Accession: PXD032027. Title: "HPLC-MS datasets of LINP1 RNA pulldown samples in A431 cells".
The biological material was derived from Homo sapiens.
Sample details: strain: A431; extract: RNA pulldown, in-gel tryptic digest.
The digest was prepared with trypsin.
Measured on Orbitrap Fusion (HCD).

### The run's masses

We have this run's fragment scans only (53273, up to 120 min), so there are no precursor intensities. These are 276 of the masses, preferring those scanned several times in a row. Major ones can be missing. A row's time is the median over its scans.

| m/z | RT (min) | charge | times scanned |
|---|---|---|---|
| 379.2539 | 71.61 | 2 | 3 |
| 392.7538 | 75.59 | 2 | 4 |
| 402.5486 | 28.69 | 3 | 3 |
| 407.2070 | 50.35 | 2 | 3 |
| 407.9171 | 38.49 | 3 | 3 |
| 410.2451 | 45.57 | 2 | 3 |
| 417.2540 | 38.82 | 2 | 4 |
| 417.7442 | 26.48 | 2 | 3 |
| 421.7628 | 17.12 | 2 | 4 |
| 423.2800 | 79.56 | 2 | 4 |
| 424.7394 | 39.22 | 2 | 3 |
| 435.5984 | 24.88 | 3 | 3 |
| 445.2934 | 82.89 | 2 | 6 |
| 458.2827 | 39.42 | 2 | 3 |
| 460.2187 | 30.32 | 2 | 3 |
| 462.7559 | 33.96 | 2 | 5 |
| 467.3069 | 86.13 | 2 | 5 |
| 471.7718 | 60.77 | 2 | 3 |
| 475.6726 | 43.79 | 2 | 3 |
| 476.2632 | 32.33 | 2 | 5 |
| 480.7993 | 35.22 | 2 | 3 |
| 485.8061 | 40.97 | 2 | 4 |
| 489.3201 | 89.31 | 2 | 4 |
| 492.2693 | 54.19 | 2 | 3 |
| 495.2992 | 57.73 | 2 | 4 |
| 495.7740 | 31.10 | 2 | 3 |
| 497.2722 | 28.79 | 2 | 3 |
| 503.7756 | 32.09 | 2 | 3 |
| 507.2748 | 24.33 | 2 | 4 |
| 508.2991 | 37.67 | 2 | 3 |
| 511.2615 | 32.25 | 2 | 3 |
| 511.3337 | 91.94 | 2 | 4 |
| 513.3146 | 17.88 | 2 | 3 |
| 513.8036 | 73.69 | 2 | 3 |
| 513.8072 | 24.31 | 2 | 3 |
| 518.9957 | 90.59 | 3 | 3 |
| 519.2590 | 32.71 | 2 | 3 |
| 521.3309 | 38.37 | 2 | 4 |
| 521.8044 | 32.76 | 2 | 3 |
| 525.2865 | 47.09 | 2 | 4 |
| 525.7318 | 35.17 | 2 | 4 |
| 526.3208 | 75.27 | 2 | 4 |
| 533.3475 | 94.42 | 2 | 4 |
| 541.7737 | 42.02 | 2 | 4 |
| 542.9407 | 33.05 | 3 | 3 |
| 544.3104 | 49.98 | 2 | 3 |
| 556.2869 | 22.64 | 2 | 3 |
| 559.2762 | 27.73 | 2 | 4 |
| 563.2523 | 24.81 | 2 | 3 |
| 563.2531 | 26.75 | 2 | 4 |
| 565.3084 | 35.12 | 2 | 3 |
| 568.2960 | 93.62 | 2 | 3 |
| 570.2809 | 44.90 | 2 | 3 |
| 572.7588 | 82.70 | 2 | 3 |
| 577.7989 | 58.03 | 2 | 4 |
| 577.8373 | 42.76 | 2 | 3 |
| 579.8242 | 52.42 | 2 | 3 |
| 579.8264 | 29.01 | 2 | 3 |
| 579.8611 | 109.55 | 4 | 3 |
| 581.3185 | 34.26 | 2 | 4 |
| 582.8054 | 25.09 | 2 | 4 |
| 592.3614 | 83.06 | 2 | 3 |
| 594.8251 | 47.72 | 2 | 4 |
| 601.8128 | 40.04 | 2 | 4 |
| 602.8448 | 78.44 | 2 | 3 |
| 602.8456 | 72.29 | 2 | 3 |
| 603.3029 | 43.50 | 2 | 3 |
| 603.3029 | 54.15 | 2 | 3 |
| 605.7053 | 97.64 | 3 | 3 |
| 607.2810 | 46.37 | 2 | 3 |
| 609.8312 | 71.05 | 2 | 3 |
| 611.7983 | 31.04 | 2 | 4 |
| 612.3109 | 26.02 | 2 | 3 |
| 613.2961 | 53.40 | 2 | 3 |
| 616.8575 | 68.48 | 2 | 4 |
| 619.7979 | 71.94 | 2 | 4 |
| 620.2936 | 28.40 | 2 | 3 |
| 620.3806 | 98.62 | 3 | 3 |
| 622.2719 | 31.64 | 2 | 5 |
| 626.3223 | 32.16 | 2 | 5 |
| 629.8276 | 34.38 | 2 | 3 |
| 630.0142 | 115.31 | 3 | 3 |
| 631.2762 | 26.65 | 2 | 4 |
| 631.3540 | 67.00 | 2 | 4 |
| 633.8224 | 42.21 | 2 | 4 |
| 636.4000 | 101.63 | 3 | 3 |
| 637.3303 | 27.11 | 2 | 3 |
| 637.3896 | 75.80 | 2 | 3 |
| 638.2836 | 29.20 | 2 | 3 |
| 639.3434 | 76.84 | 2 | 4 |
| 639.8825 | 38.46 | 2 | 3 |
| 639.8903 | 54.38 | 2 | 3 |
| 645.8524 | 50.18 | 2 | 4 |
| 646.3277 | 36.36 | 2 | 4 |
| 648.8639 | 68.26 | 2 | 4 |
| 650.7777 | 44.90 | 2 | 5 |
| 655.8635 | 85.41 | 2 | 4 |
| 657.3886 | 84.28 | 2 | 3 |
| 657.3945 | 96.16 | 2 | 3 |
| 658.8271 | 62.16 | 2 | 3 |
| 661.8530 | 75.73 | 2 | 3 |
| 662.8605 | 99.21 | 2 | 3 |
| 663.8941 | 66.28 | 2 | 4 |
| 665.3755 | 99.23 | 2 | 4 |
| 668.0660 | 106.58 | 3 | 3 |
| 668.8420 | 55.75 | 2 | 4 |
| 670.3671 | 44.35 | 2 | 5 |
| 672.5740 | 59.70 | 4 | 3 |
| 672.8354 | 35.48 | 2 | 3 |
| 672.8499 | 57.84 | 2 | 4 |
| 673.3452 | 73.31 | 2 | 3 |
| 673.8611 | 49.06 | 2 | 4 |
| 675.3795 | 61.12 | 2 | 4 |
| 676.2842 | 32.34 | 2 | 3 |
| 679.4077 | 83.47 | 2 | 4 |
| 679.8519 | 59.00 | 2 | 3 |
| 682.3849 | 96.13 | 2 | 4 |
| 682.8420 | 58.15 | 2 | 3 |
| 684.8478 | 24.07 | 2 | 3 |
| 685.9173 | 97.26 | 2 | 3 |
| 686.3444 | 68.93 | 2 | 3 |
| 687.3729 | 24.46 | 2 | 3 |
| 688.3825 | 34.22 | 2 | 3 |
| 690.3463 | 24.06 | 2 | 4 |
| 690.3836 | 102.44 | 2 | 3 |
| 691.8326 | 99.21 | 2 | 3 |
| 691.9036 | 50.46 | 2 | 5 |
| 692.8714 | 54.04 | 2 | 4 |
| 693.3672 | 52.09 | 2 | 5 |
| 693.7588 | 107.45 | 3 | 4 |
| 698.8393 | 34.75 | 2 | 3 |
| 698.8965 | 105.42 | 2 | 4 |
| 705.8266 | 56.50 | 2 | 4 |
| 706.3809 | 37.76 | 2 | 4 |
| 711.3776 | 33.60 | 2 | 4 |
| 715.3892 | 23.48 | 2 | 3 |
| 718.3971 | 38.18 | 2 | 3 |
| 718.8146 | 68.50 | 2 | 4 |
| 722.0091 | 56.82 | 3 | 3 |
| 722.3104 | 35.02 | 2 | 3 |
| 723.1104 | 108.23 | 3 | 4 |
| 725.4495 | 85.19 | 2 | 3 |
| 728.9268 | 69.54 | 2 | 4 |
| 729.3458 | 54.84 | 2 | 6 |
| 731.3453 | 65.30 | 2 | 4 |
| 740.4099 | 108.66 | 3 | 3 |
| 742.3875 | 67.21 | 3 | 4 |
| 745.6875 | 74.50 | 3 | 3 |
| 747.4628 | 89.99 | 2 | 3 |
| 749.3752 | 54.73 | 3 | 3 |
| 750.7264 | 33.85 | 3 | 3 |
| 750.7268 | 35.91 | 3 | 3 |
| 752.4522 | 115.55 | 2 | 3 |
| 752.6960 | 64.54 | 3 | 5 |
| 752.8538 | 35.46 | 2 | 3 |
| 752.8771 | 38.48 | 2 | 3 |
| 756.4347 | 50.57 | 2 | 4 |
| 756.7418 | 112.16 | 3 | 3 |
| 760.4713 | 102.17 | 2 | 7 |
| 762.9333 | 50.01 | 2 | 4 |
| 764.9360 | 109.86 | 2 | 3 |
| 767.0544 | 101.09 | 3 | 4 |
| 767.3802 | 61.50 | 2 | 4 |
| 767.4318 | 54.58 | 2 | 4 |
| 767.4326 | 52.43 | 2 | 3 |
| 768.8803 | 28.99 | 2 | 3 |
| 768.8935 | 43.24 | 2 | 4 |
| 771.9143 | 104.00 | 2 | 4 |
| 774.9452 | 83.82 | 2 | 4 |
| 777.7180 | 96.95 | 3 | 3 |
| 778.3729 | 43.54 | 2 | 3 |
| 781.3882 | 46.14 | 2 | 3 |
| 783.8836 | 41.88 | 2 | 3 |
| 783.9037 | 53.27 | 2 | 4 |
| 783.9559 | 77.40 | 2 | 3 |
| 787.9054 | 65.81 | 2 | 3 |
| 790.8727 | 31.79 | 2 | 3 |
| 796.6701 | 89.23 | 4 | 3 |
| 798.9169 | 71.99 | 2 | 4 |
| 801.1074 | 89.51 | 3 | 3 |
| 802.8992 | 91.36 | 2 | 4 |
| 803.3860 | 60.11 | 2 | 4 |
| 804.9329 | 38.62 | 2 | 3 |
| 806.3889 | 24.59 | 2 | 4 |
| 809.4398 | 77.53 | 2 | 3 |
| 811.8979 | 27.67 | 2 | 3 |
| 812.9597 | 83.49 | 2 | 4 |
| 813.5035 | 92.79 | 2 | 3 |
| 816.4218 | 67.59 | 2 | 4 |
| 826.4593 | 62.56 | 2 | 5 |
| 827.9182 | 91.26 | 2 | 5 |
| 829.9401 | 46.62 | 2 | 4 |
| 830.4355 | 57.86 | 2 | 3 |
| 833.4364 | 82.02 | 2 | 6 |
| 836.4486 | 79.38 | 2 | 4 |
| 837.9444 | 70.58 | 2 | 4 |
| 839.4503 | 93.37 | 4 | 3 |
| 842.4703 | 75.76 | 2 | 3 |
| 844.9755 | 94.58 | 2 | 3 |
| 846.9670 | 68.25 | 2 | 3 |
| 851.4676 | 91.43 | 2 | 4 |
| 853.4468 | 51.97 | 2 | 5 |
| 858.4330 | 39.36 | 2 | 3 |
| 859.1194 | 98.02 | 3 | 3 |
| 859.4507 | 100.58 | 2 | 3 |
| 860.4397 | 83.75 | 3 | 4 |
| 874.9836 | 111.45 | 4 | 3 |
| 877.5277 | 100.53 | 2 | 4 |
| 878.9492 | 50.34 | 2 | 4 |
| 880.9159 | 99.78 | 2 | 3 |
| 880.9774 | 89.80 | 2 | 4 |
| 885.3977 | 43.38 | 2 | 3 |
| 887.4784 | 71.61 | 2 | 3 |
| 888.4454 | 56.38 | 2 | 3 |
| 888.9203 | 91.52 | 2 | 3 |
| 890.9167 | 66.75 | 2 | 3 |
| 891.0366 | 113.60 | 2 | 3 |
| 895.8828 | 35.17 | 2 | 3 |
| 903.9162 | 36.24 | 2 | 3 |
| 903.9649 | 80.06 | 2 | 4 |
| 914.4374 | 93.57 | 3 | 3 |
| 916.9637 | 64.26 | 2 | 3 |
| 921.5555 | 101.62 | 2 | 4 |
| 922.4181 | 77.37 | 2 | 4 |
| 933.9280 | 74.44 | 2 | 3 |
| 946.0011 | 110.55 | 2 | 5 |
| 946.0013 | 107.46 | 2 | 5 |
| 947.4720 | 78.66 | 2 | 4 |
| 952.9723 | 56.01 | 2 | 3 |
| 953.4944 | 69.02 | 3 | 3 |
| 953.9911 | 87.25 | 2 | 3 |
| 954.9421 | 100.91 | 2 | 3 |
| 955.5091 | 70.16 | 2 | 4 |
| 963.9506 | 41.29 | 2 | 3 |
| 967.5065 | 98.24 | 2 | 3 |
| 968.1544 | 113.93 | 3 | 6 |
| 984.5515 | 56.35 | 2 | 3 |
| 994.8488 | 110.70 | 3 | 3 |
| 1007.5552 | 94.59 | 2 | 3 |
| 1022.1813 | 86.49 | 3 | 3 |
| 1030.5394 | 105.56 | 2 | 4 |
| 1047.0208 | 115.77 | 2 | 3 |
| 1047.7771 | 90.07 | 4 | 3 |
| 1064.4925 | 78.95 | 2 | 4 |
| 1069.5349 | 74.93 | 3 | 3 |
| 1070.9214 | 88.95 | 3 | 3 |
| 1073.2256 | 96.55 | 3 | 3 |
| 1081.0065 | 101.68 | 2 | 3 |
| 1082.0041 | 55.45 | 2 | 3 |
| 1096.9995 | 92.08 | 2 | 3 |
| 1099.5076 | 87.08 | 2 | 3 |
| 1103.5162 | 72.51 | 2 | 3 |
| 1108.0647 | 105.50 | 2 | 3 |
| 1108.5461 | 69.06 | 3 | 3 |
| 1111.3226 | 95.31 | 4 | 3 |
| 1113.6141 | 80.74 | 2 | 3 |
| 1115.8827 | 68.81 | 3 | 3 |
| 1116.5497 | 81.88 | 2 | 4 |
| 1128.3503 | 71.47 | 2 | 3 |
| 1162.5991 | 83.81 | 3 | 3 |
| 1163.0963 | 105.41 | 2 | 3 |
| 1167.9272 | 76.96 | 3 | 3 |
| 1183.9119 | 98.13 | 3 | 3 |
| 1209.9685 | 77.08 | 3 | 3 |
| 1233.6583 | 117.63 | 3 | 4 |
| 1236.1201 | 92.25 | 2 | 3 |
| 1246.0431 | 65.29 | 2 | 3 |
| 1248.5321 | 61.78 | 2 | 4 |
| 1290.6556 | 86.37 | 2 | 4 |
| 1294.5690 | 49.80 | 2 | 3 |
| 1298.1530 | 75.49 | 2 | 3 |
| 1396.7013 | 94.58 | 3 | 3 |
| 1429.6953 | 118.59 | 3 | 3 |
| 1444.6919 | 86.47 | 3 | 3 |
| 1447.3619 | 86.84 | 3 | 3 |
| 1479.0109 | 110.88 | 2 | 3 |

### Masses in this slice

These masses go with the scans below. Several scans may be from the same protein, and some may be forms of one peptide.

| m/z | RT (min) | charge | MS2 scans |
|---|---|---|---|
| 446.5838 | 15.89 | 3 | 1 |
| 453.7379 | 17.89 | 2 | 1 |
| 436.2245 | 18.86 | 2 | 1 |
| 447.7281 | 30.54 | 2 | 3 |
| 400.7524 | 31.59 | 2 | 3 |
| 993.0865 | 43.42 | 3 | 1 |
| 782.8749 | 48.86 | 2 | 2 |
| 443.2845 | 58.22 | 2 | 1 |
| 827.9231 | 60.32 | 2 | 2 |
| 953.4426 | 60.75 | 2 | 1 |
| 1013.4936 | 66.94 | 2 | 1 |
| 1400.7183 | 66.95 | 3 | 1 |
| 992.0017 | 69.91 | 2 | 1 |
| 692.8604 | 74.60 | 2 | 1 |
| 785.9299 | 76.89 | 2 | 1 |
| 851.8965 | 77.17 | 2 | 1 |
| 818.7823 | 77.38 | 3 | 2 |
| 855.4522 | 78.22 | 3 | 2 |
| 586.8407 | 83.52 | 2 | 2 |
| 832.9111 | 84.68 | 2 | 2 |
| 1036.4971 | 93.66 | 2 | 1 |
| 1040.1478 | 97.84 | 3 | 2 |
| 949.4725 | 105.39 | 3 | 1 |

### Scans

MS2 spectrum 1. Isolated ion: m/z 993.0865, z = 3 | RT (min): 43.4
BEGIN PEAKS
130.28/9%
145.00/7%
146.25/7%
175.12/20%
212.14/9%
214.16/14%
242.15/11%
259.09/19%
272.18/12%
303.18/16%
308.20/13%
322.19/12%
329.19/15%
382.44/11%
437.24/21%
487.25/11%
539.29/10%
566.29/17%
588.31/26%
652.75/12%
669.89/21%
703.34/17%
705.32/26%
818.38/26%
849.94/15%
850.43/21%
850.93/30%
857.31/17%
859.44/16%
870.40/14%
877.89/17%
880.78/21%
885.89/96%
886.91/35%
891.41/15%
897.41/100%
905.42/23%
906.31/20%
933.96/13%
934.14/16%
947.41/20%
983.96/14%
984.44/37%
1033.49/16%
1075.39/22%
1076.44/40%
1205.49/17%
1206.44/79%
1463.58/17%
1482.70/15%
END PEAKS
Possible peptides: not identified

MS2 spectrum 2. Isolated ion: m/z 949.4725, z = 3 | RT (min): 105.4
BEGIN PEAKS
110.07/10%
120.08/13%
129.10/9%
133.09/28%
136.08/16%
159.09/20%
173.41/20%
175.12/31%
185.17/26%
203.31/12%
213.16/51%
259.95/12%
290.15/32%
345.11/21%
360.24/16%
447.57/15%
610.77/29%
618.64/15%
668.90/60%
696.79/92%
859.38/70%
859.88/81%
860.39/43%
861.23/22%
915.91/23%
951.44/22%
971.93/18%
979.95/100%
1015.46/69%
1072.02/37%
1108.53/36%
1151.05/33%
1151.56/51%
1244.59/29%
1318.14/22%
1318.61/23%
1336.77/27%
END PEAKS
Possible peptides: {"VIFWSALAGAIPLN(+0.98)GDSEEEANRDDR": "probable, 90%"}
From: Large subunit GTPase 1 homolog (LSG1, Q9H089)
Matched peaks: 120.08 [imm. F]; 159.09 [imm. W]; 175.12 [y1]; 185.17 [a2]; 213.16 [b2]; 290.15 [y2]; 360.24 [b3]; 610.77 [y10^2]; 696.79 [y12^2]; 859.38 [y15^2]; 859.88 [y15^2 isotope]; 915.91 [y16^2]; 951.44 [y17^2]; 979.95 [y18^2]; 1015.46 [y19^2]; 1072.02 [y20^2]; 1151.05 [y22^2]

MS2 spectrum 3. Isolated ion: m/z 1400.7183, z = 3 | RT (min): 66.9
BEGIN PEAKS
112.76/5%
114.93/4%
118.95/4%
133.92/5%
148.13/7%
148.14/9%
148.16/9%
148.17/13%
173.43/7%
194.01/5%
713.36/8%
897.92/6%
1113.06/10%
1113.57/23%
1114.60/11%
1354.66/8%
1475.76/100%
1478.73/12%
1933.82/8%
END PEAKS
Possible peptides: {"FFC[+71.0371]LLLGPC[+71.0371]M[+15.9949]LGKGYHEMGRAAAVLLSDPQFQWSVR with an M+1 precursor": "outside chance, 30%", "FFC[+71.0371]LLLGPC[+71.0371]MLGKGYHEM[+15.9949]GRAAAVLLSDPQFQWSVR with an M+1 precursor": "outside chance, 25%"}
From: Anion exchange protein 4 (SLC4A9, Q96Q91), if the peptide is right
Matched peaks, taking the likeliest candidate: 1475.76 [y12]

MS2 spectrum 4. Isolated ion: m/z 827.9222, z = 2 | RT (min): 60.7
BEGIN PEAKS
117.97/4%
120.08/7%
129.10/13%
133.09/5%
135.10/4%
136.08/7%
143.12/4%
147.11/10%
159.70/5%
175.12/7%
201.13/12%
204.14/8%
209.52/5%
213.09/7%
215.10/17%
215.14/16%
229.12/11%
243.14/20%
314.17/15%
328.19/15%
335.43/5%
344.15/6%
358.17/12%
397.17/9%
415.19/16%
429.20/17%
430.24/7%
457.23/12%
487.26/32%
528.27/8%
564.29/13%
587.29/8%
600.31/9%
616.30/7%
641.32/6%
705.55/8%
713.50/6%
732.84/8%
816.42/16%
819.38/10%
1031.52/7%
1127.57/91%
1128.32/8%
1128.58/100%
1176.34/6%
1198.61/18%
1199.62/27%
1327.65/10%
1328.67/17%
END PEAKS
Possible peptides: {"VDIEAPDVSLEGPEGK": "secure, 99%"}
From: Neuroblast differentiation-associated protein AHNAK (AHNAK, Q09666)
Matched peaks: 129.10 [y1-H2O]; 147.11 [y1]; 204.14 [y2]; 215.10 [b2]; 314.17 [internal IEA]; 328.19 [b3]; 358.17 [internal DIE]; 429.20 [internal DIEA]; 430.24 [y4]; 457.23 [b4]; 487.26 [y5]; 528.27 [b5]; 564.29 [y11^2]; 616.30 [y6]; 641.32 [internal PDVSLE]; 816.42 [y8]; 1127.57 [y11]; 1128.58 [y11 isotope]; 1198.61 [y12]; 1199.62 [y12 isotope]; 1327.65 [y13]

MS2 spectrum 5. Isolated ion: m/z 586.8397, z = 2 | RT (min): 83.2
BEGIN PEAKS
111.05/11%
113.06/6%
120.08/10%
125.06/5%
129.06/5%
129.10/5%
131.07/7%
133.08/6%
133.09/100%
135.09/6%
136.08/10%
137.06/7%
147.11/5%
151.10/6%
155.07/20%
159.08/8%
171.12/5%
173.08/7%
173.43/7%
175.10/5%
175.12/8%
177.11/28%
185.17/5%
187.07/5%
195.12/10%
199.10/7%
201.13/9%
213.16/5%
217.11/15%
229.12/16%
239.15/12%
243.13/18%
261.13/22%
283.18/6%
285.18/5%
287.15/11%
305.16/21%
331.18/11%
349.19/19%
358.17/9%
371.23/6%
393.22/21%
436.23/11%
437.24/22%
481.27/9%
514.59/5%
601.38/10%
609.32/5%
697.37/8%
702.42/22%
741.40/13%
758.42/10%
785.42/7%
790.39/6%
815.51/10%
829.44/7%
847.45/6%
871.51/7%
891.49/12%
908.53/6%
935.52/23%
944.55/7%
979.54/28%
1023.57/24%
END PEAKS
Possible peptides: {"VEELQRSRR": "uncertain, 40%"}
From: Oxysterol-binding protein-related protein 6 (OSBPL6, Q9BZF3), if the peptide is right
Matched peaks: 175.12 [y1]; 201.13 [a2]; 229.12 [b2]; 358.17 [b3]; 702.42 [y5]; 815.51 [y6]; 944.55 [y7]

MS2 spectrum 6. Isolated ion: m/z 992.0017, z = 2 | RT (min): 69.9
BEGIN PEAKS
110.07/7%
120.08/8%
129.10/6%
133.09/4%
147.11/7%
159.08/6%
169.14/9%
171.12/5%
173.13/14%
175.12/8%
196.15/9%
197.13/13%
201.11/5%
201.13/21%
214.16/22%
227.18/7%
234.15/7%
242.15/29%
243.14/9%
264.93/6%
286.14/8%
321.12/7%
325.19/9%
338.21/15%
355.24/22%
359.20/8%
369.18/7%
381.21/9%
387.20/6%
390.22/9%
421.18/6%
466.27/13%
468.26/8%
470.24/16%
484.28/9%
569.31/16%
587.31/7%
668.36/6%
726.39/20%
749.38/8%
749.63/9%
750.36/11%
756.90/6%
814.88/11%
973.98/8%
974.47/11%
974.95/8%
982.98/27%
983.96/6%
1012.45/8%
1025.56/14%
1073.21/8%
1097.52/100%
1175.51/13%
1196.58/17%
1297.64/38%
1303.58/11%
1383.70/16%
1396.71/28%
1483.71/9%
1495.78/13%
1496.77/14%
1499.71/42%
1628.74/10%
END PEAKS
Possible peptides: {"QLIEPVQYDEQGMAFSK": "probable, 90%"}
From: Small ribosomal subunit protein uS9m (MRPS9, P82933)
Matched peaks: 120.08 [imm. F]; 129.10 [y1-H2O]; 147.11 [y1]; 214.16 [a2]; 234.15 [y2]; 242.15 [b2]; 325.19 [internal PVQ]; 338.21 [b3-NH3]; 355.24 [b3]; 381.21 [y3]; 466.27 [b4-H2O]; 484.28 [b4]; 750.36 [y13^2]; 814.88 [y14^2]; 982.98 [p-H2O^2]; 1012.45 [y9]; 1175.51 [y10]; 1303.58 [y11]; 1499.71 [y13]; 1628.74 [y14]

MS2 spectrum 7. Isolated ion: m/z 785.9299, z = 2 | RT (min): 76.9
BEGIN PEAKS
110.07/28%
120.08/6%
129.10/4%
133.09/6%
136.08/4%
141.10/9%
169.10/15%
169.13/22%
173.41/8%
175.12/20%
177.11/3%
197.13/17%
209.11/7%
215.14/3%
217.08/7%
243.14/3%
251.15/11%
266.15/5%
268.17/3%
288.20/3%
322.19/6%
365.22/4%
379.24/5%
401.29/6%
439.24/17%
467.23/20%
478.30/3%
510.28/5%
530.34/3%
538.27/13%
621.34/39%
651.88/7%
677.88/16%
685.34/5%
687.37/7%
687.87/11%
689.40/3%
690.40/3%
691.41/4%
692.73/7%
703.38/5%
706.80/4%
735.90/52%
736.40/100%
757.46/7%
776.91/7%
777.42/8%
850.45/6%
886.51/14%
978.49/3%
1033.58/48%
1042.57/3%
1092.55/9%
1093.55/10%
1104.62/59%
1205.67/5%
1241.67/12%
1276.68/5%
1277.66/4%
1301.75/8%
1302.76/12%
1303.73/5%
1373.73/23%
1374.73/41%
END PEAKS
Possible peptides: {"TDLHAFENLEIIR": "probable, 90%"}
From: Epidermal growth factor receptor (EGFR, P00533)
Matched peaks: 110.07 [imm. H]; 120.08 [imm. F]; 175.12 [y1]; 217.08 [b2]; 288.20 [y2]; 322.19 [internal LHA]; 379.24 [y6^2]; 401.29 [y3]; 439.24 [a4]; 467.23 [b4]; 530.34 [y4]; 538.27 [b5]; 621.34 [y10^2]; 677.88 [y11^2]; 685.34 [b6]; 757.46 [y6]; 776.91 [p-H2O^2]; 777.42 [p-NH3^2]; 886.51 [y7]; 1033.58 [y8]; 1104.62 [y9]; 1241.67 [y10]
Probably mixed in: VPPAINQFTQALDR, 2+, precursor 785.43. Ions: 197.13 [b2]; 365.22 [b4]; 703.38 [y6]; 850.45 [y7]; 1092.55 [y9]; 1276.68 [y11]; 1373.73 [y12]

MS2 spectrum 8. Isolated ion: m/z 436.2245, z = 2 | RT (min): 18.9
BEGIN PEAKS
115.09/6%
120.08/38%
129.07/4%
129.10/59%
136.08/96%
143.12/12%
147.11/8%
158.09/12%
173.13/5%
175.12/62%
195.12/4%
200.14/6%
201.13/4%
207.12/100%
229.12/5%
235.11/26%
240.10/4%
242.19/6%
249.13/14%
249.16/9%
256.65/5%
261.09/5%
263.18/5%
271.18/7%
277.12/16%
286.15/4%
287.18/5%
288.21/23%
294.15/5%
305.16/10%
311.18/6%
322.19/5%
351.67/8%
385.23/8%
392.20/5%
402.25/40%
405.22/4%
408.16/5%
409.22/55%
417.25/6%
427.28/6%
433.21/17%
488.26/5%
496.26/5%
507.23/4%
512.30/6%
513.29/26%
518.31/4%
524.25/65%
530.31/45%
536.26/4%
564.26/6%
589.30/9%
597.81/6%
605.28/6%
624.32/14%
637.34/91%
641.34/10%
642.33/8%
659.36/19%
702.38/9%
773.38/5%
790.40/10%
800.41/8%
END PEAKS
Possible peptides: {"AYIDSFR": "probable, 95%"}
From: Aspartate--tRNA ligase, cytoplasmic (DARS1, P14868)
Matched peaks: 120.08 [imm. F]; 136.08 [imm. Y]; 158.09 [y1-NH3]; 175.12 [y1]; 201.13 [internal ID-CO]; 207.12 [a2]; 229.12 [internal ID]; 235.11 [b2]; 305.16 [y2-NH3]; 322.19 [y2]; 392.20 [y3-NH3]; 409.22 [y3]; 507.23 [y4-NH3]; 524.25 [y4]; 637.34 [y5]; 800.41 [y6]
Probably mixed in: IKFEMEQNLR, 3+, precursor 436.57. Ions: 242.19 [b2]; 288.21 [y2]; 402.25 [y3]; 518.31 [b4]; 530.31 [y4]; 659.36 [y5]; 790.40 [y6]

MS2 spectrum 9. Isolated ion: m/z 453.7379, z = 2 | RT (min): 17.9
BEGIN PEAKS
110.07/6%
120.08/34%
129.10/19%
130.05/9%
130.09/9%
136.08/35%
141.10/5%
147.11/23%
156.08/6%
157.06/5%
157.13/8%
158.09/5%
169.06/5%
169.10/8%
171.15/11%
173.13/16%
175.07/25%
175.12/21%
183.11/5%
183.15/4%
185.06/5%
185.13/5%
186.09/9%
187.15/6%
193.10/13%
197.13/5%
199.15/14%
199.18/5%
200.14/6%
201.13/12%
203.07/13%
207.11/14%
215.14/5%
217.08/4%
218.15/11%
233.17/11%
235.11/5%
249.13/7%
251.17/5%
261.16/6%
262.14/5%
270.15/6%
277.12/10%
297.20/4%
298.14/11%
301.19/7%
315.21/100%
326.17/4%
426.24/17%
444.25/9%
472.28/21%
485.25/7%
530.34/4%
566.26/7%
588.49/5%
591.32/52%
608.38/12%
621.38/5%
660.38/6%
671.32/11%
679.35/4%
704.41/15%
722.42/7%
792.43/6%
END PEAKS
Possible peptides: {"DSIFEPAK": "secure, 99%"}
From: Double-stranded RNA-specific adenosine deaminase (ADAR, P55265)
Matched peaks: 120.08 [imm. F]; 129.10 [y1-H2O]; 130.09 [y1-NH3]; 141.10 [internal PA-CO]; 147.11 [y1]; 169.10 [internal PA]; 175.07 [a2]; 185.06 [b2-H2O]; 200.14 [y2-H2O]; 201.13 [y2-NH3]; 203.07 [b2]; 218.15 [y2]; 233.17 [internal IF-CO]; 249.13 [internal FE-CO]; 261.16 [internal IF]; 277.12 [internal FE]; 297.20 [y3-H2O]; 298.14 [b3-H2O]; 315.21 [y3]; 426.24 [y4-H2O]; 444.25 [y4]; 591.32 [y5]; 704.41 [y6]

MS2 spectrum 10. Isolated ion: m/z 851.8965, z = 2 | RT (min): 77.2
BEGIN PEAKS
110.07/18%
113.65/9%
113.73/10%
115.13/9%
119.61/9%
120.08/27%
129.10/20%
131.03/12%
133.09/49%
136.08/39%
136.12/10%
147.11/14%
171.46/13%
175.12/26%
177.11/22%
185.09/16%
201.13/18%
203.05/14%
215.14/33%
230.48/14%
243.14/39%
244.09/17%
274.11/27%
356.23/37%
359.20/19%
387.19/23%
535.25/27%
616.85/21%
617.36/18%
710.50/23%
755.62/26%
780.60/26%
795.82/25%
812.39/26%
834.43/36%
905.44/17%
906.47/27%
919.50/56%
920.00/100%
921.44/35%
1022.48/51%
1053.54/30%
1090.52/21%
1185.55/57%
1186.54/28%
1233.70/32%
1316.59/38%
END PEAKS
Possible peptides: {"GTDIMYTGTLDC[+71.0371]WR": "probable, 90%"}
From: ADP/ATP translocase 2 (SLC25A5, P05141)
Matched peaks: 136.08 [imm. Y]; 175.12 [y1]; 274.11 [b3]; 359.20 [a4]; 387.19 [b4]; 535.25 [y3]; 921.44 [y7]; 1022.48 [y8]; 1185.55 [y9]; 1316.59 [y10]

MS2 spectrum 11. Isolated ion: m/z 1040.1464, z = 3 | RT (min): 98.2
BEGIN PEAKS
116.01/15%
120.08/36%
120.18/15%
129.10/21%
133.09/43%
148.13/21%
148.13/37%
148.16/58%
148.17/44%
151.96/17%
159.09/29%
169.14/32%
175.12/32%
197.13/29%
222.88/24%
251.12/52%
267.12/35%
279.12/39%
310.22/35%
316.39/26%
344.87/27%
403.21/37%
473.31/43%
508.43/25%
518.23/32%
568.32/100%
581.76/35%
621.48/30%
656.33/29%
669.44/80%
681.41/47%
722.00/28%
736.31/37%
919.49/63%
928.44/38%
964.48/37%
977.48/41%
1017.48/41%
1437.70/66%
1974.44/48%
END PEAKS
Possible peptides: unknown

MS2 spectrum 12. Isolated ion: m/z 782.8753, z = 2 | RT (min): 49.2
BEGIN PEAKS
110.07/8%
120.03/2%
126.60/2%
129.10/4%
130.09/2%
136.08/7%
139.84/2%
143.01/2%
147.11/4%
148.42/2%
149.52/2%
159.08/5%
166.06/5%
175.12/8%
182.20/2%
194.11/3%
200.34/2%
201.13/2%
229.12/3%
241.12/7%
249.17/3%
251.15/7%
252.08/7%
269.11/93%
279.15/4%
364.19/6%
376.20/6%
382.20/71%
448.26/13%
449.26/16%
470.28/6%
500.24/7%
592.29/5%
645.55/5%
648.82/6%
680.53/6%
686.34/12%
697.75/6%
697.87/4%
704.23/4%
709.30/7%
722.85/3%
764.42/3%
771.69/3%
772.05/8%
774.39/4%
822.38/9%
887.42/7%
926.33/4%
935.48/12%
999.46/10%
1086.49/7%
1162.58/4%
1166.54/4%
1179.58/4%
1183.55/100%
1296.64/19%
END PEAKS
Possible peptides: {"MHLPSPTDSNFYR": "secure, 99%"}
From: Epidermal growth factor receptor (EGFR, P00533)
Matched peaks: 110.07 [imm. H]; 136.08 [imm. Y]; 175.12 [y1]; 241.12 [a2]; 251.15 [internal HL]; 269.11 [b2]; 364.19 [b3-H2O]; 382.20 [b3]; 500.24 [y8^2]; 592.29 [y10^2]; 648.82 [y11^2]; 686.34 [y5]; 999.46 [y8]; 1086.49 [y9]; 1183.55 [y10]; 1296.64 [y11]

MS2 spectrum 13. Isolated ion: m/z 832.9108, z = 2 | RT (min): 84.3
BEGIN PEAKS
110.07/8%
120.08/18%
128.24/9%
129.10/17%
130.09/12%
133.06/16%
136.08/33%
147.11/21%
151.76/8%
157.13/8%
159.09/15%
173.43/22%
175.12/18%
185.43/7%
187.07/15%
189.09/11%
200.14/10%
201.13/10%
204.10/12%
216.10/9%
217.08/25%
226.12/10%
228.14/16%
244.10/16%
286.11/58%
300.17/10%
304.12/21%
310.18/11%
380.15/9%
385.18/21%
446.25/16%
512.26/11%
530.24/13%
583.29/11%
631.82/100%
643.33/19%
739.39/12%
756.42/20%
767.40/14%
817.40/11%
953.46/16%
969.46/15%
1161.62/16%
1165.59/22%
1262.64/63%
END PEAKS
Possible peptides: {"SESVPPVTDWAWYK": "secure, 99%"}
From: Basigin (BSG, P35613)
Matched peaks: 129.10 [y1-H2O]; 130.09 [y1-NH3]; 136.08 [imm. Y]; 147.11 [y1]; 159.09 [imm. W]; 189.09 [a2]; 201.13 [internal VT]; 217.08 [b2]; 286.11 [b3-H2O]; 304.12 [b3]; 310.18 [y2]; 385.18 [b4-H2O]; 583.29 [y9^2]; 631.82 [y10^2]; 969.46 [y7]; 1165.59 [y9]; 1262.64 [y10]

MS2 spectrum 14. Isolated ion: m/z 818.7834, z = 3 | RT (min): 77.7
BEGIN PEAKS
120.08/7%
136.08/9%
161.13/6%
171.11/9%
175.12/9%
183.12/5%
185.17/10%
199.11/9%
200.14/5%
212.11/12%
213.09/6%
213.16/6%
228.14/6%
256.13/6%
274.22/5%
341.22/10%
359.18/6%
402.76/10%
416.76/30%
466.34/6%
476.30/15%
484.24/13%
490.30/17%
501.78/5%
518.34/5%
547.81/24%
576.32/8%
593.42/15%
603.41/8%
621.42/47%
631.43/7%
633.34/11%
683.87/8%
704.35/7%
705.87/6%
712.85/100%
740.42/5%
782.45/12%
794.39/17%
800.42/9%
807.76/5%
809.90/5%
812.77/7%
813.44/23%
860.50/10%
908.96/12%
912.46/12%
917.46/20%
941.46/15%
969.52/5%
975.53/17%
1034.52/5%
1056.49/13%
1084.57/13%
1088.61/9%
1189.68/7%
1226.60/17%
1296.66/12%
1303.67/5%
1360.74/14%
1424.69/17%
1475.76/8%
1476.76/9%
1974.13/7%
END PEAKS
Possible peptides: not identified

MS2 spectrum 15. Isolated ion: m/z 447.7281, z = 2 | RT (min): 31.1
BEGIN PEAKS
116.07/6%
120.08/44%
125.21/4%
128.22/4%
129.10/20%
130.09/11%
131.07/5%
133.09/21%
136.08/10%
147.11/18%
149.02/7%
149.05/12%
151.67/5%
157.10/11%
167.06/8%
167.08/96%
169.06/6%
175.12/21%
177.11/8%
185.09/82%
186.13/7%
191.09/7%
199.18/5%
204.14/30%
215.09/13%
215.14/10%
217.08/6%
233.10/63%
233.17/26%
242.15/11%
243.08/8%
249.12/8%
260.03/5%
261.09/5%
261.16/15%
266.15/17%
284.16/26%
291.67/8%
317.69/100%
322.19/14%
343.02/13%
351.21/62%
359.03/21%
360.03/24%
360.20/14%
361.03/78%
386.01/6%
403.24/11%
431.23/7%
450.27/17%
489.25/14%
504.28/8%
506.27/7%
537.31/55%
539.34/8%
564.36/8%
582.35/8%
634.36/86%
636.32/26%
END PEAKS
Possible peptides: {"EMPSVFGK": "secure, 99%"}
From: EH domain-containing protein 2 (EHD2, Q9NZN4) (or a close relative)
Matched peaks: 120.08 [imm. F]; 129.10 [y1-H2O]; 130.09 [y1-NH3]; 147.11 [y1]; 186.13 [y2-H2O]; 204.14 [y2]; 233.10 [a2]; 243.08 [b2-H2O]; 261.09 [b2]; 266.15 [internal PSV-H2O]; 284.16 [internal PSV]; 317.69 [y6^2]; 351.21 [y3]; 431.23 [internal PSVF]; 450.27 [y4]; 537.31 [y5]; 634.36 [y6]

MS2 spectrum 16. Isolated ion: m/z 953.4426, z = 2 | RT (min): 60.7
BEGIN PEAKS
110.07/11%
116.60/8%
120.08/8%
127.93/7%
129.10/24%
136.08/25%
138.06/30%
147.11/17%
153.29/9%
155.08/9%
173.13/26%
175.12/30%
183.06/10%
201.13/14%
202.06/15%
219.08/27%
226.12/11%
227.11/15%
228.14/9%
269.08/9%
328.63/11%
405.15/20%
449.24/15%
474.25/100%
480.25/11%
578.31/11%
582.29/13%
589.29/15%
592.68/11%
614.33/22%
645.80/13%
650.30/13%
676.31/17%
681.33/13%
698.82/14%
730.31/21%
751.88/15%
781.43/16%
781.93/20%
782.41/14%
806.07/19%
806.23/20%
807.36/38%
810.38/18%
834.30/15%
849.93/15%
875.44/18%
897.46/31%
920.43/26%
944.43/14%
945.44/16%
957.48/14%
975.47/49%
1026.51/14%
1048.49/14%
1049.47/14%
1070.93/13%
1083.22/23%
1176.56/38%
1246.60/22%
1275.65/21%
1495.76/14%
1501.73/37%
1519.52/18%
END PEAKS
Possible peptides: {"AM(+15.99)ADPEVQQIMSDPAMR": "secure, 99%"}
From: Stress-induced-phosphoprotein 1 (STIP1, P31948)
Matched peaks: 155.08 [b2-CH4SO]; 175.12 [y1]; 219.08 [b2]; 226.12 [b3-CH4SO]; 405.15 [b4]; 474.25 [y4]; 582.29 [internal PEVQQ]; 589.29 [y5]; 676.31 [y6]; 730.31 [b7]; 807.36 [y7]; 920.43 [y8]; 944.43 [p-H2O^2]; 1048.49 [y9]; 1176.56 [y10]; 1275.65 [y11]; 1501.73 [y13]

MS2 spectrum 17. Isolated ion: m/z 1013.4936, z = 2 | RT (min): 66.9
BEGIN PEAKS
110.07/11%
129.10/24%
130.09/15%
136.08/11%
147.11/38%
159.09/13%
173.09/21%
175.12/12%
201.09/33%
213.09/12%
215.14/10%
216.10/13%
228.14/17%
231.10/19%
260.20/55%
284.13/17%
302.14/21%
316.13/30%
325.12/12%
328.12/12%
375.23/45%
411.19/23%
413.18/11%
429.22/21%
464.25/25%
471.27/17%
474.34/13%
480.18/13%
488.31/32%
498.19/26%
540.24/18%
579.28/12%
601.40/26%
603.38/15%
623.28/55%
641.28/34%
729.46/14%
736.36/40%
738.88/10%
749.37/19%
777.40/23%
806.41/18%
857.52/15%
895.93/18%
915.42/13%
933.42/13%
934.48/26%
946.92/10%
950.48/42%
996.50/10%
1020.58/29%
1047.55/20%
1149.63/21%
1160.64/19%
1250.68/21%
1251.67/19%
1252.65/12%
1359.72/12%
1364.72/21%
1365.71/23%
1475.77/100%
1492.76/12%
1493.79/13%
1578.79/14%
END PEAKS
Possible peptides: {"ETEC[+71.0371]QNTEYQQLLDIK": "probable, 90%"}
From: Keratin, type I cytoskeletal 10 (KRT10, P13645) (or a close relative)
Matched peaks: 129.10 [y1-H2O]; 130.09 [y1-NH3]; 136.08 [imm. Y]; 147.11 [y1]; 213.09 [b2-H2O]; 231.10 [b2]; 260.20 [y2]; 375.23 [y3]; 488.31 [y4]; 601.40 [y5]; 729.46 [y6]; 857.52 [y7]; 1020.58 [y8]; 1149.63 [y9]; 1250.68 [y10]; 1364.72 [y11]; 1475.77 [y12-NH3]

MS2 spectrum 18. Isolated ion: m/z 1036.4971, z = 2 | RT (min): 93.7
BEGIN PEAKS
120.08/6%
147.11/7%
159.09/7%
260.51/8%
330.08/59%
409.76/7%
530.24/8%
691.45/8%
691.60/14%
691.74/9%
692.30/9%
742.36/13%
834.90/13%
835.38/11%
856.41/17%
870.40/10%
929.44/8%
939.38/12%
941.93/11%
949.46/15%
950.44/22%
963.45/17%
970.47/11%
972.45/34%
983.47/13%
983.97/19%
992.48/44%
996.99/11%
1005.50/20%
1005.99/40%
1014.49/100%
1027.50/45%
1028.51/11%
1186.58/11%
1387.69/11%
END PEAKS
Possible peptides: no confident match

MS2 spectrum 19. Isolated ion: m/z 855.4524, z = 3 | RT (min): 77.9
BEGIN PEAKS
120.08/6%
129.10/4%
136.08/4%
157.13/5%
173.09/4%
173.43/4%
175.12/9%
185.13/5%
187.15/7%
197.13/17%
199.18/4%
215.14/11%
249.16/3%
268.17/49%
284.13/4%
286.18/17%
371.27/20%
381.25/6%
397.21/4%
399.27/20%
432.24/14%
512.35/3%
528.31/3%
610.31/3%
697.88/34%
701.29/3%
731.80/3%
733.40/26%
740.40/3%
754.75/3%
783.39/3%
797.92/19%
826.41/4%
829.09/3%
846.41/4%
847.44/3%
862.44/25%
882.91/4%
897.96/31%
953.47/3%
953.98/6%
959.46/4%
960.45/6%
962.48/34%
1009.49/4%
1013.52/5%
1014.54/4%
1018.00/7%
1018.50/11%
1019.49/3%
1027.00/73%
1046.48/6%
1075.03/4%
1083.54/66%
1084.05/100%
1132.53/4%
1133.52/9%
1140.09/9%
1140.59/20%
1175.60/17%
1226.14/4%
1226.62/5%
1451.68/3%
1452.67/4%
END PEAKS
Possible peptides: {"LTAIIEEAEEAPGARPQLQDAWR": "secure, 99%"}
From: Epiplakin (EPPK1, P58107)
Matched peaks: 157.13 [internal AI-CO]; 173.09 [internal TA]; 175.12 [y1]; 185.13 [internal AI]; 187.15 [a2]; 197.13 [b2-H2O]; 215.14 [b2]; 268.17 [b3-H2O]; 286.18 [b3]; 371.27 [a4]; 381.25 [b4-H2O]; 399.27 [b4]; 432.24 [y3]; 512.35 [b5]; 697.88 [y12^2]; 733.40 [y13^2]; 797.92 [y14^2]; 862.44 [y15^2]; 897.96 [y16^2]; 953.47 [y17-H2O^2]; 953.98 [y17-H2O^2 isotope]; 962.48 [y17^2]; 1013.52 [y8]; 1018.00 [y18-H2O^2]; 1018.50 [y18-NH3^2]; 1027.00 [y18^2]; 1075.03 [y19-NH3^2]; 1083.54 [y19^2]; 1084.05 [y19^2 isotope]; 1140.09 [y20^2]; 1140.59 [y20^2 isotope]; 1175.60 [y21^2]

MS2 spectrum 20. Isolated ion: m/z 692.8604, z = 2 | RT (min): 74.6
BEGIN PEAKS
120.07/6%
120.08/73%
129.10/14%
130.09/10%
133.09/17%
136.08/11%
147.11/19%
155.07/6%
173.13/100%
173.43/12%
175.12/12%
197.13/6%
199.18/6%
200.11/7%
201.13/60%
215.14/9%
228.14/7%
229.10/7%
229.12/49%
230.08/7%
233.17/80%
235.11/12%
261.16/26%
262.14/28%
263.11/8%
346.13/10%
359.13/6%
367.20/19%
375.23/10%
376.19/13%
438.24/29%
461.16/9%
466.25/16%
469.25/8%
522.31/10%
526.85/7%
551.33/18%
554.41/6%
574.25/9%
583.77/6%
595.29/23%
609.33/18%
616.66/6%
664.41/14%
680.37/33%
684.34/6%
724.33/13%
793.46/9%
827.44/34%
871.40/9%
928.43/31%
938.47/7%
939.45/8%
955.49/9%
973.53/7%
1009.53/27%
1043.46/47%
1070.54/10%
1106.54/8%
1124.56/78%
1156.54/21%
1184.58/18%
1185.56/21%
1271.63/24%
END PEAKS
Possible peptides: {"IFDSEEILAGYK": "secure, 99%"}
From: Asparagine--tRNA ligase, cytoplasmic (NARS1, O43776)
Matched peaks: 120.08 [imm. F]; 129.10 [y1-H2O]; 130.09 [y1-NH3]; 136.08 [imm. Y]; 147.11 [y1]; 233.17 [a2]; 261.16 [b2]; 367.20 [y3]; 376.19 [b3]; 438.24 [y4]; 461.16 [internal DSEE]; 551.33 [y5]; 574.25 [b5-H2O]; 664.41 [y6]; 684.34 [p-NH3^2]; 793.46 [y7]; 1009.53 [y9]; 1106.54 [y10-H2O]; 1124.56 [y10]; 1271.63 [y11]
Probably mixed in: SLNNQFASFIDK, 2+, precursor 692.36. Ions: 201.13 [b2]; 262.14 [y2]; 375.23 [y3]; 609.33 [y5]; 680.37 [y6]; 827.44 [y7]; 955.49 [y8]

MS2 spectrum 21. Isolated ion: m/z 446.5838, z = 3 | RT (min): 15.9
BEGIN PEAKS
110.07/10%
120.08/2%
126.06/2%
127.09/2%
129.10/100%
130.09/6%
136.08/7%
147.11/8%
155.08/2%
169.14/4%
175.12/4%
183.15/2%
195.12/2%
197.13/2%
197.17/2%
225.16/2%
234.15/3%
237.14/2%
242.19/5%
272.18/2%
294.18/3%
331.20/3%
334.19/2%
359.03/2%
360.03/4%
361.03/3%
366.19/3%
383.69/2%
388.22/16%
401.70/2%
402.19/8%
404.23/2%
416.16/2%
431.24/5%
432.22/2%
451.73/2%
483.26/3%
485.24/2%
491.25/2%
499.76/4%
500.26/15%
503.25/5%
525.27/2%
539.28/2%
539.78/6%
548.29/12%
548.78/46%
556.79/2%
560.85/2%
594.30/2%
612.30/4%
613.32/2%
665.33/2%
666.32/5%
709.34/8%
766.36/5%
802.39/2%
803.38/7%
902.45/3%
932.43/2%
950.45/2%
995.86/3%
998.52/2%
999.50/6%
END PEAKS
Possible peptides: {"LKPPVHYN(+0.98)GPSK": "secure, 99%"}
From: Double-stranded RNA-specific adenosine deaminase (ADAR, P55265)
Matched peaks: 110.07 [imm. H]; 127.09 [internal GP-CO]; 129.10 [y1-H2O]; 130.09 [y1-NH3]; 136.08 [imm. Y]; 147.11 [y1]; 155.08 [internal GP]; 169.14 [internal PV-CO]; 195.12 [internal PP]; 197.13 [internal PV]; 225.16 [b2-NH3]; 234.15 [y2]; 237.14 [internal VH]; 242.19 [b2]; 294.18 [internal PPV]; 331.20 [y3]; 334.19 [internal PVH]; 366.19 [y10^3]; 388.22 [y4]; 402.19 [y7^2]; 416.16 [internal HYN(+0.98)]; 431.24 [internal PPVH]; 451.73 [y8^2]; 485.24 [y5-H2O]; 491.25 [y9-H2O^2]; 500.26 [y9^2]; 503.25 [y5]; 539.78 [y10-H2O^2]; 548.78 [y10^2]; 666.32 [y6]; 709.34 [internal PPVHYN(+0.98)]; 803.38 [y7]; 902.45 [y8]; 999.50 [y9]

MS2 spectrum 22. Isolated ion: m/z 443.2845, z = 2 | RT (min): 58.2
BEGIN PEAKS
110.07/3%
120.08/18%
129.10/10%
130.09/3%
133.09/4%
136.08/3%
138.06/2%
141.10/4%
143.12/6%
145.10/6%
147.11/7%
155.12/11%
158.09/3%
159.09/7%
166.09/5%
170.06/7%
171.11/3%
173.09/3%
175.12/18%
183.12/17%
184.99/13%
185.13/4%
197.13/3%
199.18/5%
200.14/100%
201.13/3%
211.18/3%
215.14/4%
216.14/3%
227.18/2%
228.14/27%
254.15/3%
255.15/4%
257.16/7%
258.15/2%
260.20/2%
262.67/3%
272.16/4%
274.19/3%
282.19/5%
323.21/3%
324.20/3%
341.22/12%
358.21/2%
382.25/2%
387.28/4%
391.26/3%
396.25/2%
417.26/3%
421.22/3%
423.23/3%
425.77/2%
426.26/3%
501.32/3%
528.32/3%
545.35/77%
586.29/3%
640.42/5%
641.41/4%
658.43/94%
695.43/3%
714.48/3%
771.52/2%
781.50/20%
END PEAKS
Possible peptides: {"NLLTGLVR": "secure, 99%"}
From: Large ribosomal subunit protein bL17m (MRPL17, Q9NRX2)
Matched peaks: 143.12 [internal GL-CO]; 158.09 [y1-NH3]; 171.11 [internal GL]; 175.12 [y1]; 197.13 [internal LT-H2O]; 199.18 [internal LL-CO]; 200.14 [a2]; 215.14 [internal LT]; 227.18 [internal LL]; 228.14 [b2]; 254.15 [internal LTG-H2O]; 257.16 [y2-NH3]; 272.16 [internal LTG]; 274.19 [y2]; 323.21 [b3-H2O]; 324.20 [b3-NH3]; 341.22 [b3]; 387.28 [y3]; 528.32 [y5-NH3]; 545.35 [y5]; 640.42 [y6-H2O]; 641.41 [y6-NH3]; 658.43 [y6]; 771.52 [y7]

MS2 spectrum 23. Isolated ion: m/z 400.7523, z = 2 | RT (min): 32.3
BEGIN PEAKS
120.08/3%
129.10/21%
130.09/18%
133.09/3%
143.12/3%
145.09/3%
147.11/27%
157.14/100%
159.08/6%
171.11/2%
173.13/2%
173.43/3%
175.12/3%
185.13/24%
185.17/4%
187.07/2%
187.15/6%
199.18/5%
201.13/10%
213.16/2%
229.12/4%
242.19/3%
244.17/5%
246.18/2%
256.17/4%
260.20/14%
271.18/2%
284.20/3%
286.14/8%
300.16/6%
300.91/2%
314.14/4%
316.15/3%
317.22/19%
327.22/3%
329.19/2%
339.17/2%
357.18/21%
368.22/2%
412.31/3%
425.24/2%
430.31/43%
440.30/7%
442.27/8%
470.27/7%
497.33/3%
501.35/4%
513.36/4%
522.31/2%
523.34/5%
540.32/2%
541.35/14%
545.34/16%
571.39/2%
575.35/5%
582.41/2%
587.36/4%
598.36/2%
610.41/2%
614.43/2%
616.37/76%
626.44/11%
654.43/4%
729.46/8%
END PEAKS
Possible peptides: {"AIDLQIK": "uncertain, 55%", "ALDLVAAK": "uncertain, 40%"}
From: Nesprin-2 (SYNE2, Q8WXH0), if the peptide is right
Matched peaks, taking the likeliest candidate: 129.10 [y1-H2O]; 130.09 [y1-NH3]; 147.11 [y1]; 157.14 [a2]; 185.13 [b2]; 201.13 [internal ID-CO]; 229.12 [internal ID]; 242.19 [y2-H2O]; 260.20 [y2]; 300.16 [b3]; 357.18 [internal DLQ]; 470.27 [internal IDLQ]; 501.35 [y4]; 598.36 [y5-H2O]; 616.37 [y5]; 729.46 [y6]

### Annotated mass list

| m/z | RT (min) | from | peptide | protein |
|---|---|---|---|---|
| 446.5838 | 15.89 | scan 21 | LKPPVHYN(+0.98)GPSK | ADAR |
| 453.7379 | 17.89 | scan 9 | DSIFEPAK | ADAR |
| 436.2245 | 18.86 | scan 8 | AYIDSFR | DARS1 |
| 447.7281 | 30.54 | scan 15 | EMPSVFGK | EHD2 (or a close relative) |
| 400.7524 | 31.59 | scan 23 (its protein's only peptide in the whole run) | AIDLQIK (uncertain) | SYNE2, if the peptide is right (rests on one peptide) |
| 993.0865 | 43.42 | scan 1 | unlabelled | - |
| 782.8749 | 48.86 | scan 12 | MHLPSPTDSNFYR | EGFR |
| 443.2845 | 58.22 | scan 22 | NLLTGLVR | MRPL17 |
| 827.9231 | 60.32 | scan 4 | VDIEAPDVSLEGPEGK | AHNAK |
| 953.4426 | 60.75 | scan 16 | AM(+15.99)ADPEVQQIMSDPAMR | STIP1 |
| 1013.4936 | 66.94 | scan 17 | ETEC[+71.0371]QNTEYQQLLDIK | KRT10 (or a close relative) |
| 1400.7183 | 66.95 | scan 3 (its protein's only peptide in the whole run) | FFC[+71.0371]LLLGPC[+71.0371]M[+15.9949]LGKGYHEMGRAAAVLLSDPQFQWSVR with an M+1 precursor (only a guess) | SLC4A9, if the peptide is right (rests on one peptide) |
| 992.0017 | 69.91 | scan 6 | QLIEPVQYDEQGMAFSK | MRPS9 |
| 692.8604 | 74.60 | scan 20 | IFDSEEILAGYK | NARS1 |
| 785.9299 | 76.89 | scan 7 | TDLHAFENLEIIR | EGFR |
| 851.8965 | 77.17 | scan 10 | GTDIMYTGTLDC[+71.0371]WR | SLC25A5 |
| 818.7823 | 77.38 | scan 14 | unlabelled | - |
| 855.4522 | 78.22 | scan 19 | LTAIIEEAEEAPGARPQLQDAWR | EPPK1 |
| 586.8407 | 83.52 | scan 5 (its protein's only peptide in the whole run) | VEELQRSRR (only a guess) | OSBPL6, if the peptide is right (rests on one peptide) |
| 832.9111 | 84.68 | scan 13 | SESVPPVTDWAWYK | BSG |
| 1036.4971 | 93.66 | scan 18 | unlabelled | - |
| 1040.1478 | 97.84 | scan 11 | unlabelled | - |
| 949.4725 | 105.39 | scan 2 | VIFWSALAGAIPLN(+0.98)GDSEEEANRDDR | LSG1 |

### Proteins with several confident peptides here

- Scans 7 and 12: 2 peptides of Epidermal growth factor receptor (EGFR, P00533). These scans cover residues 415-427 and 987-999 of its 1210 residues.
- Scans 9 and 21: 2 peptides of Double-stranded RNA-specific adenosine deaminase (ADAR, P55265). These scans cover residues 432-443 and 937-944 of its 1226 residues.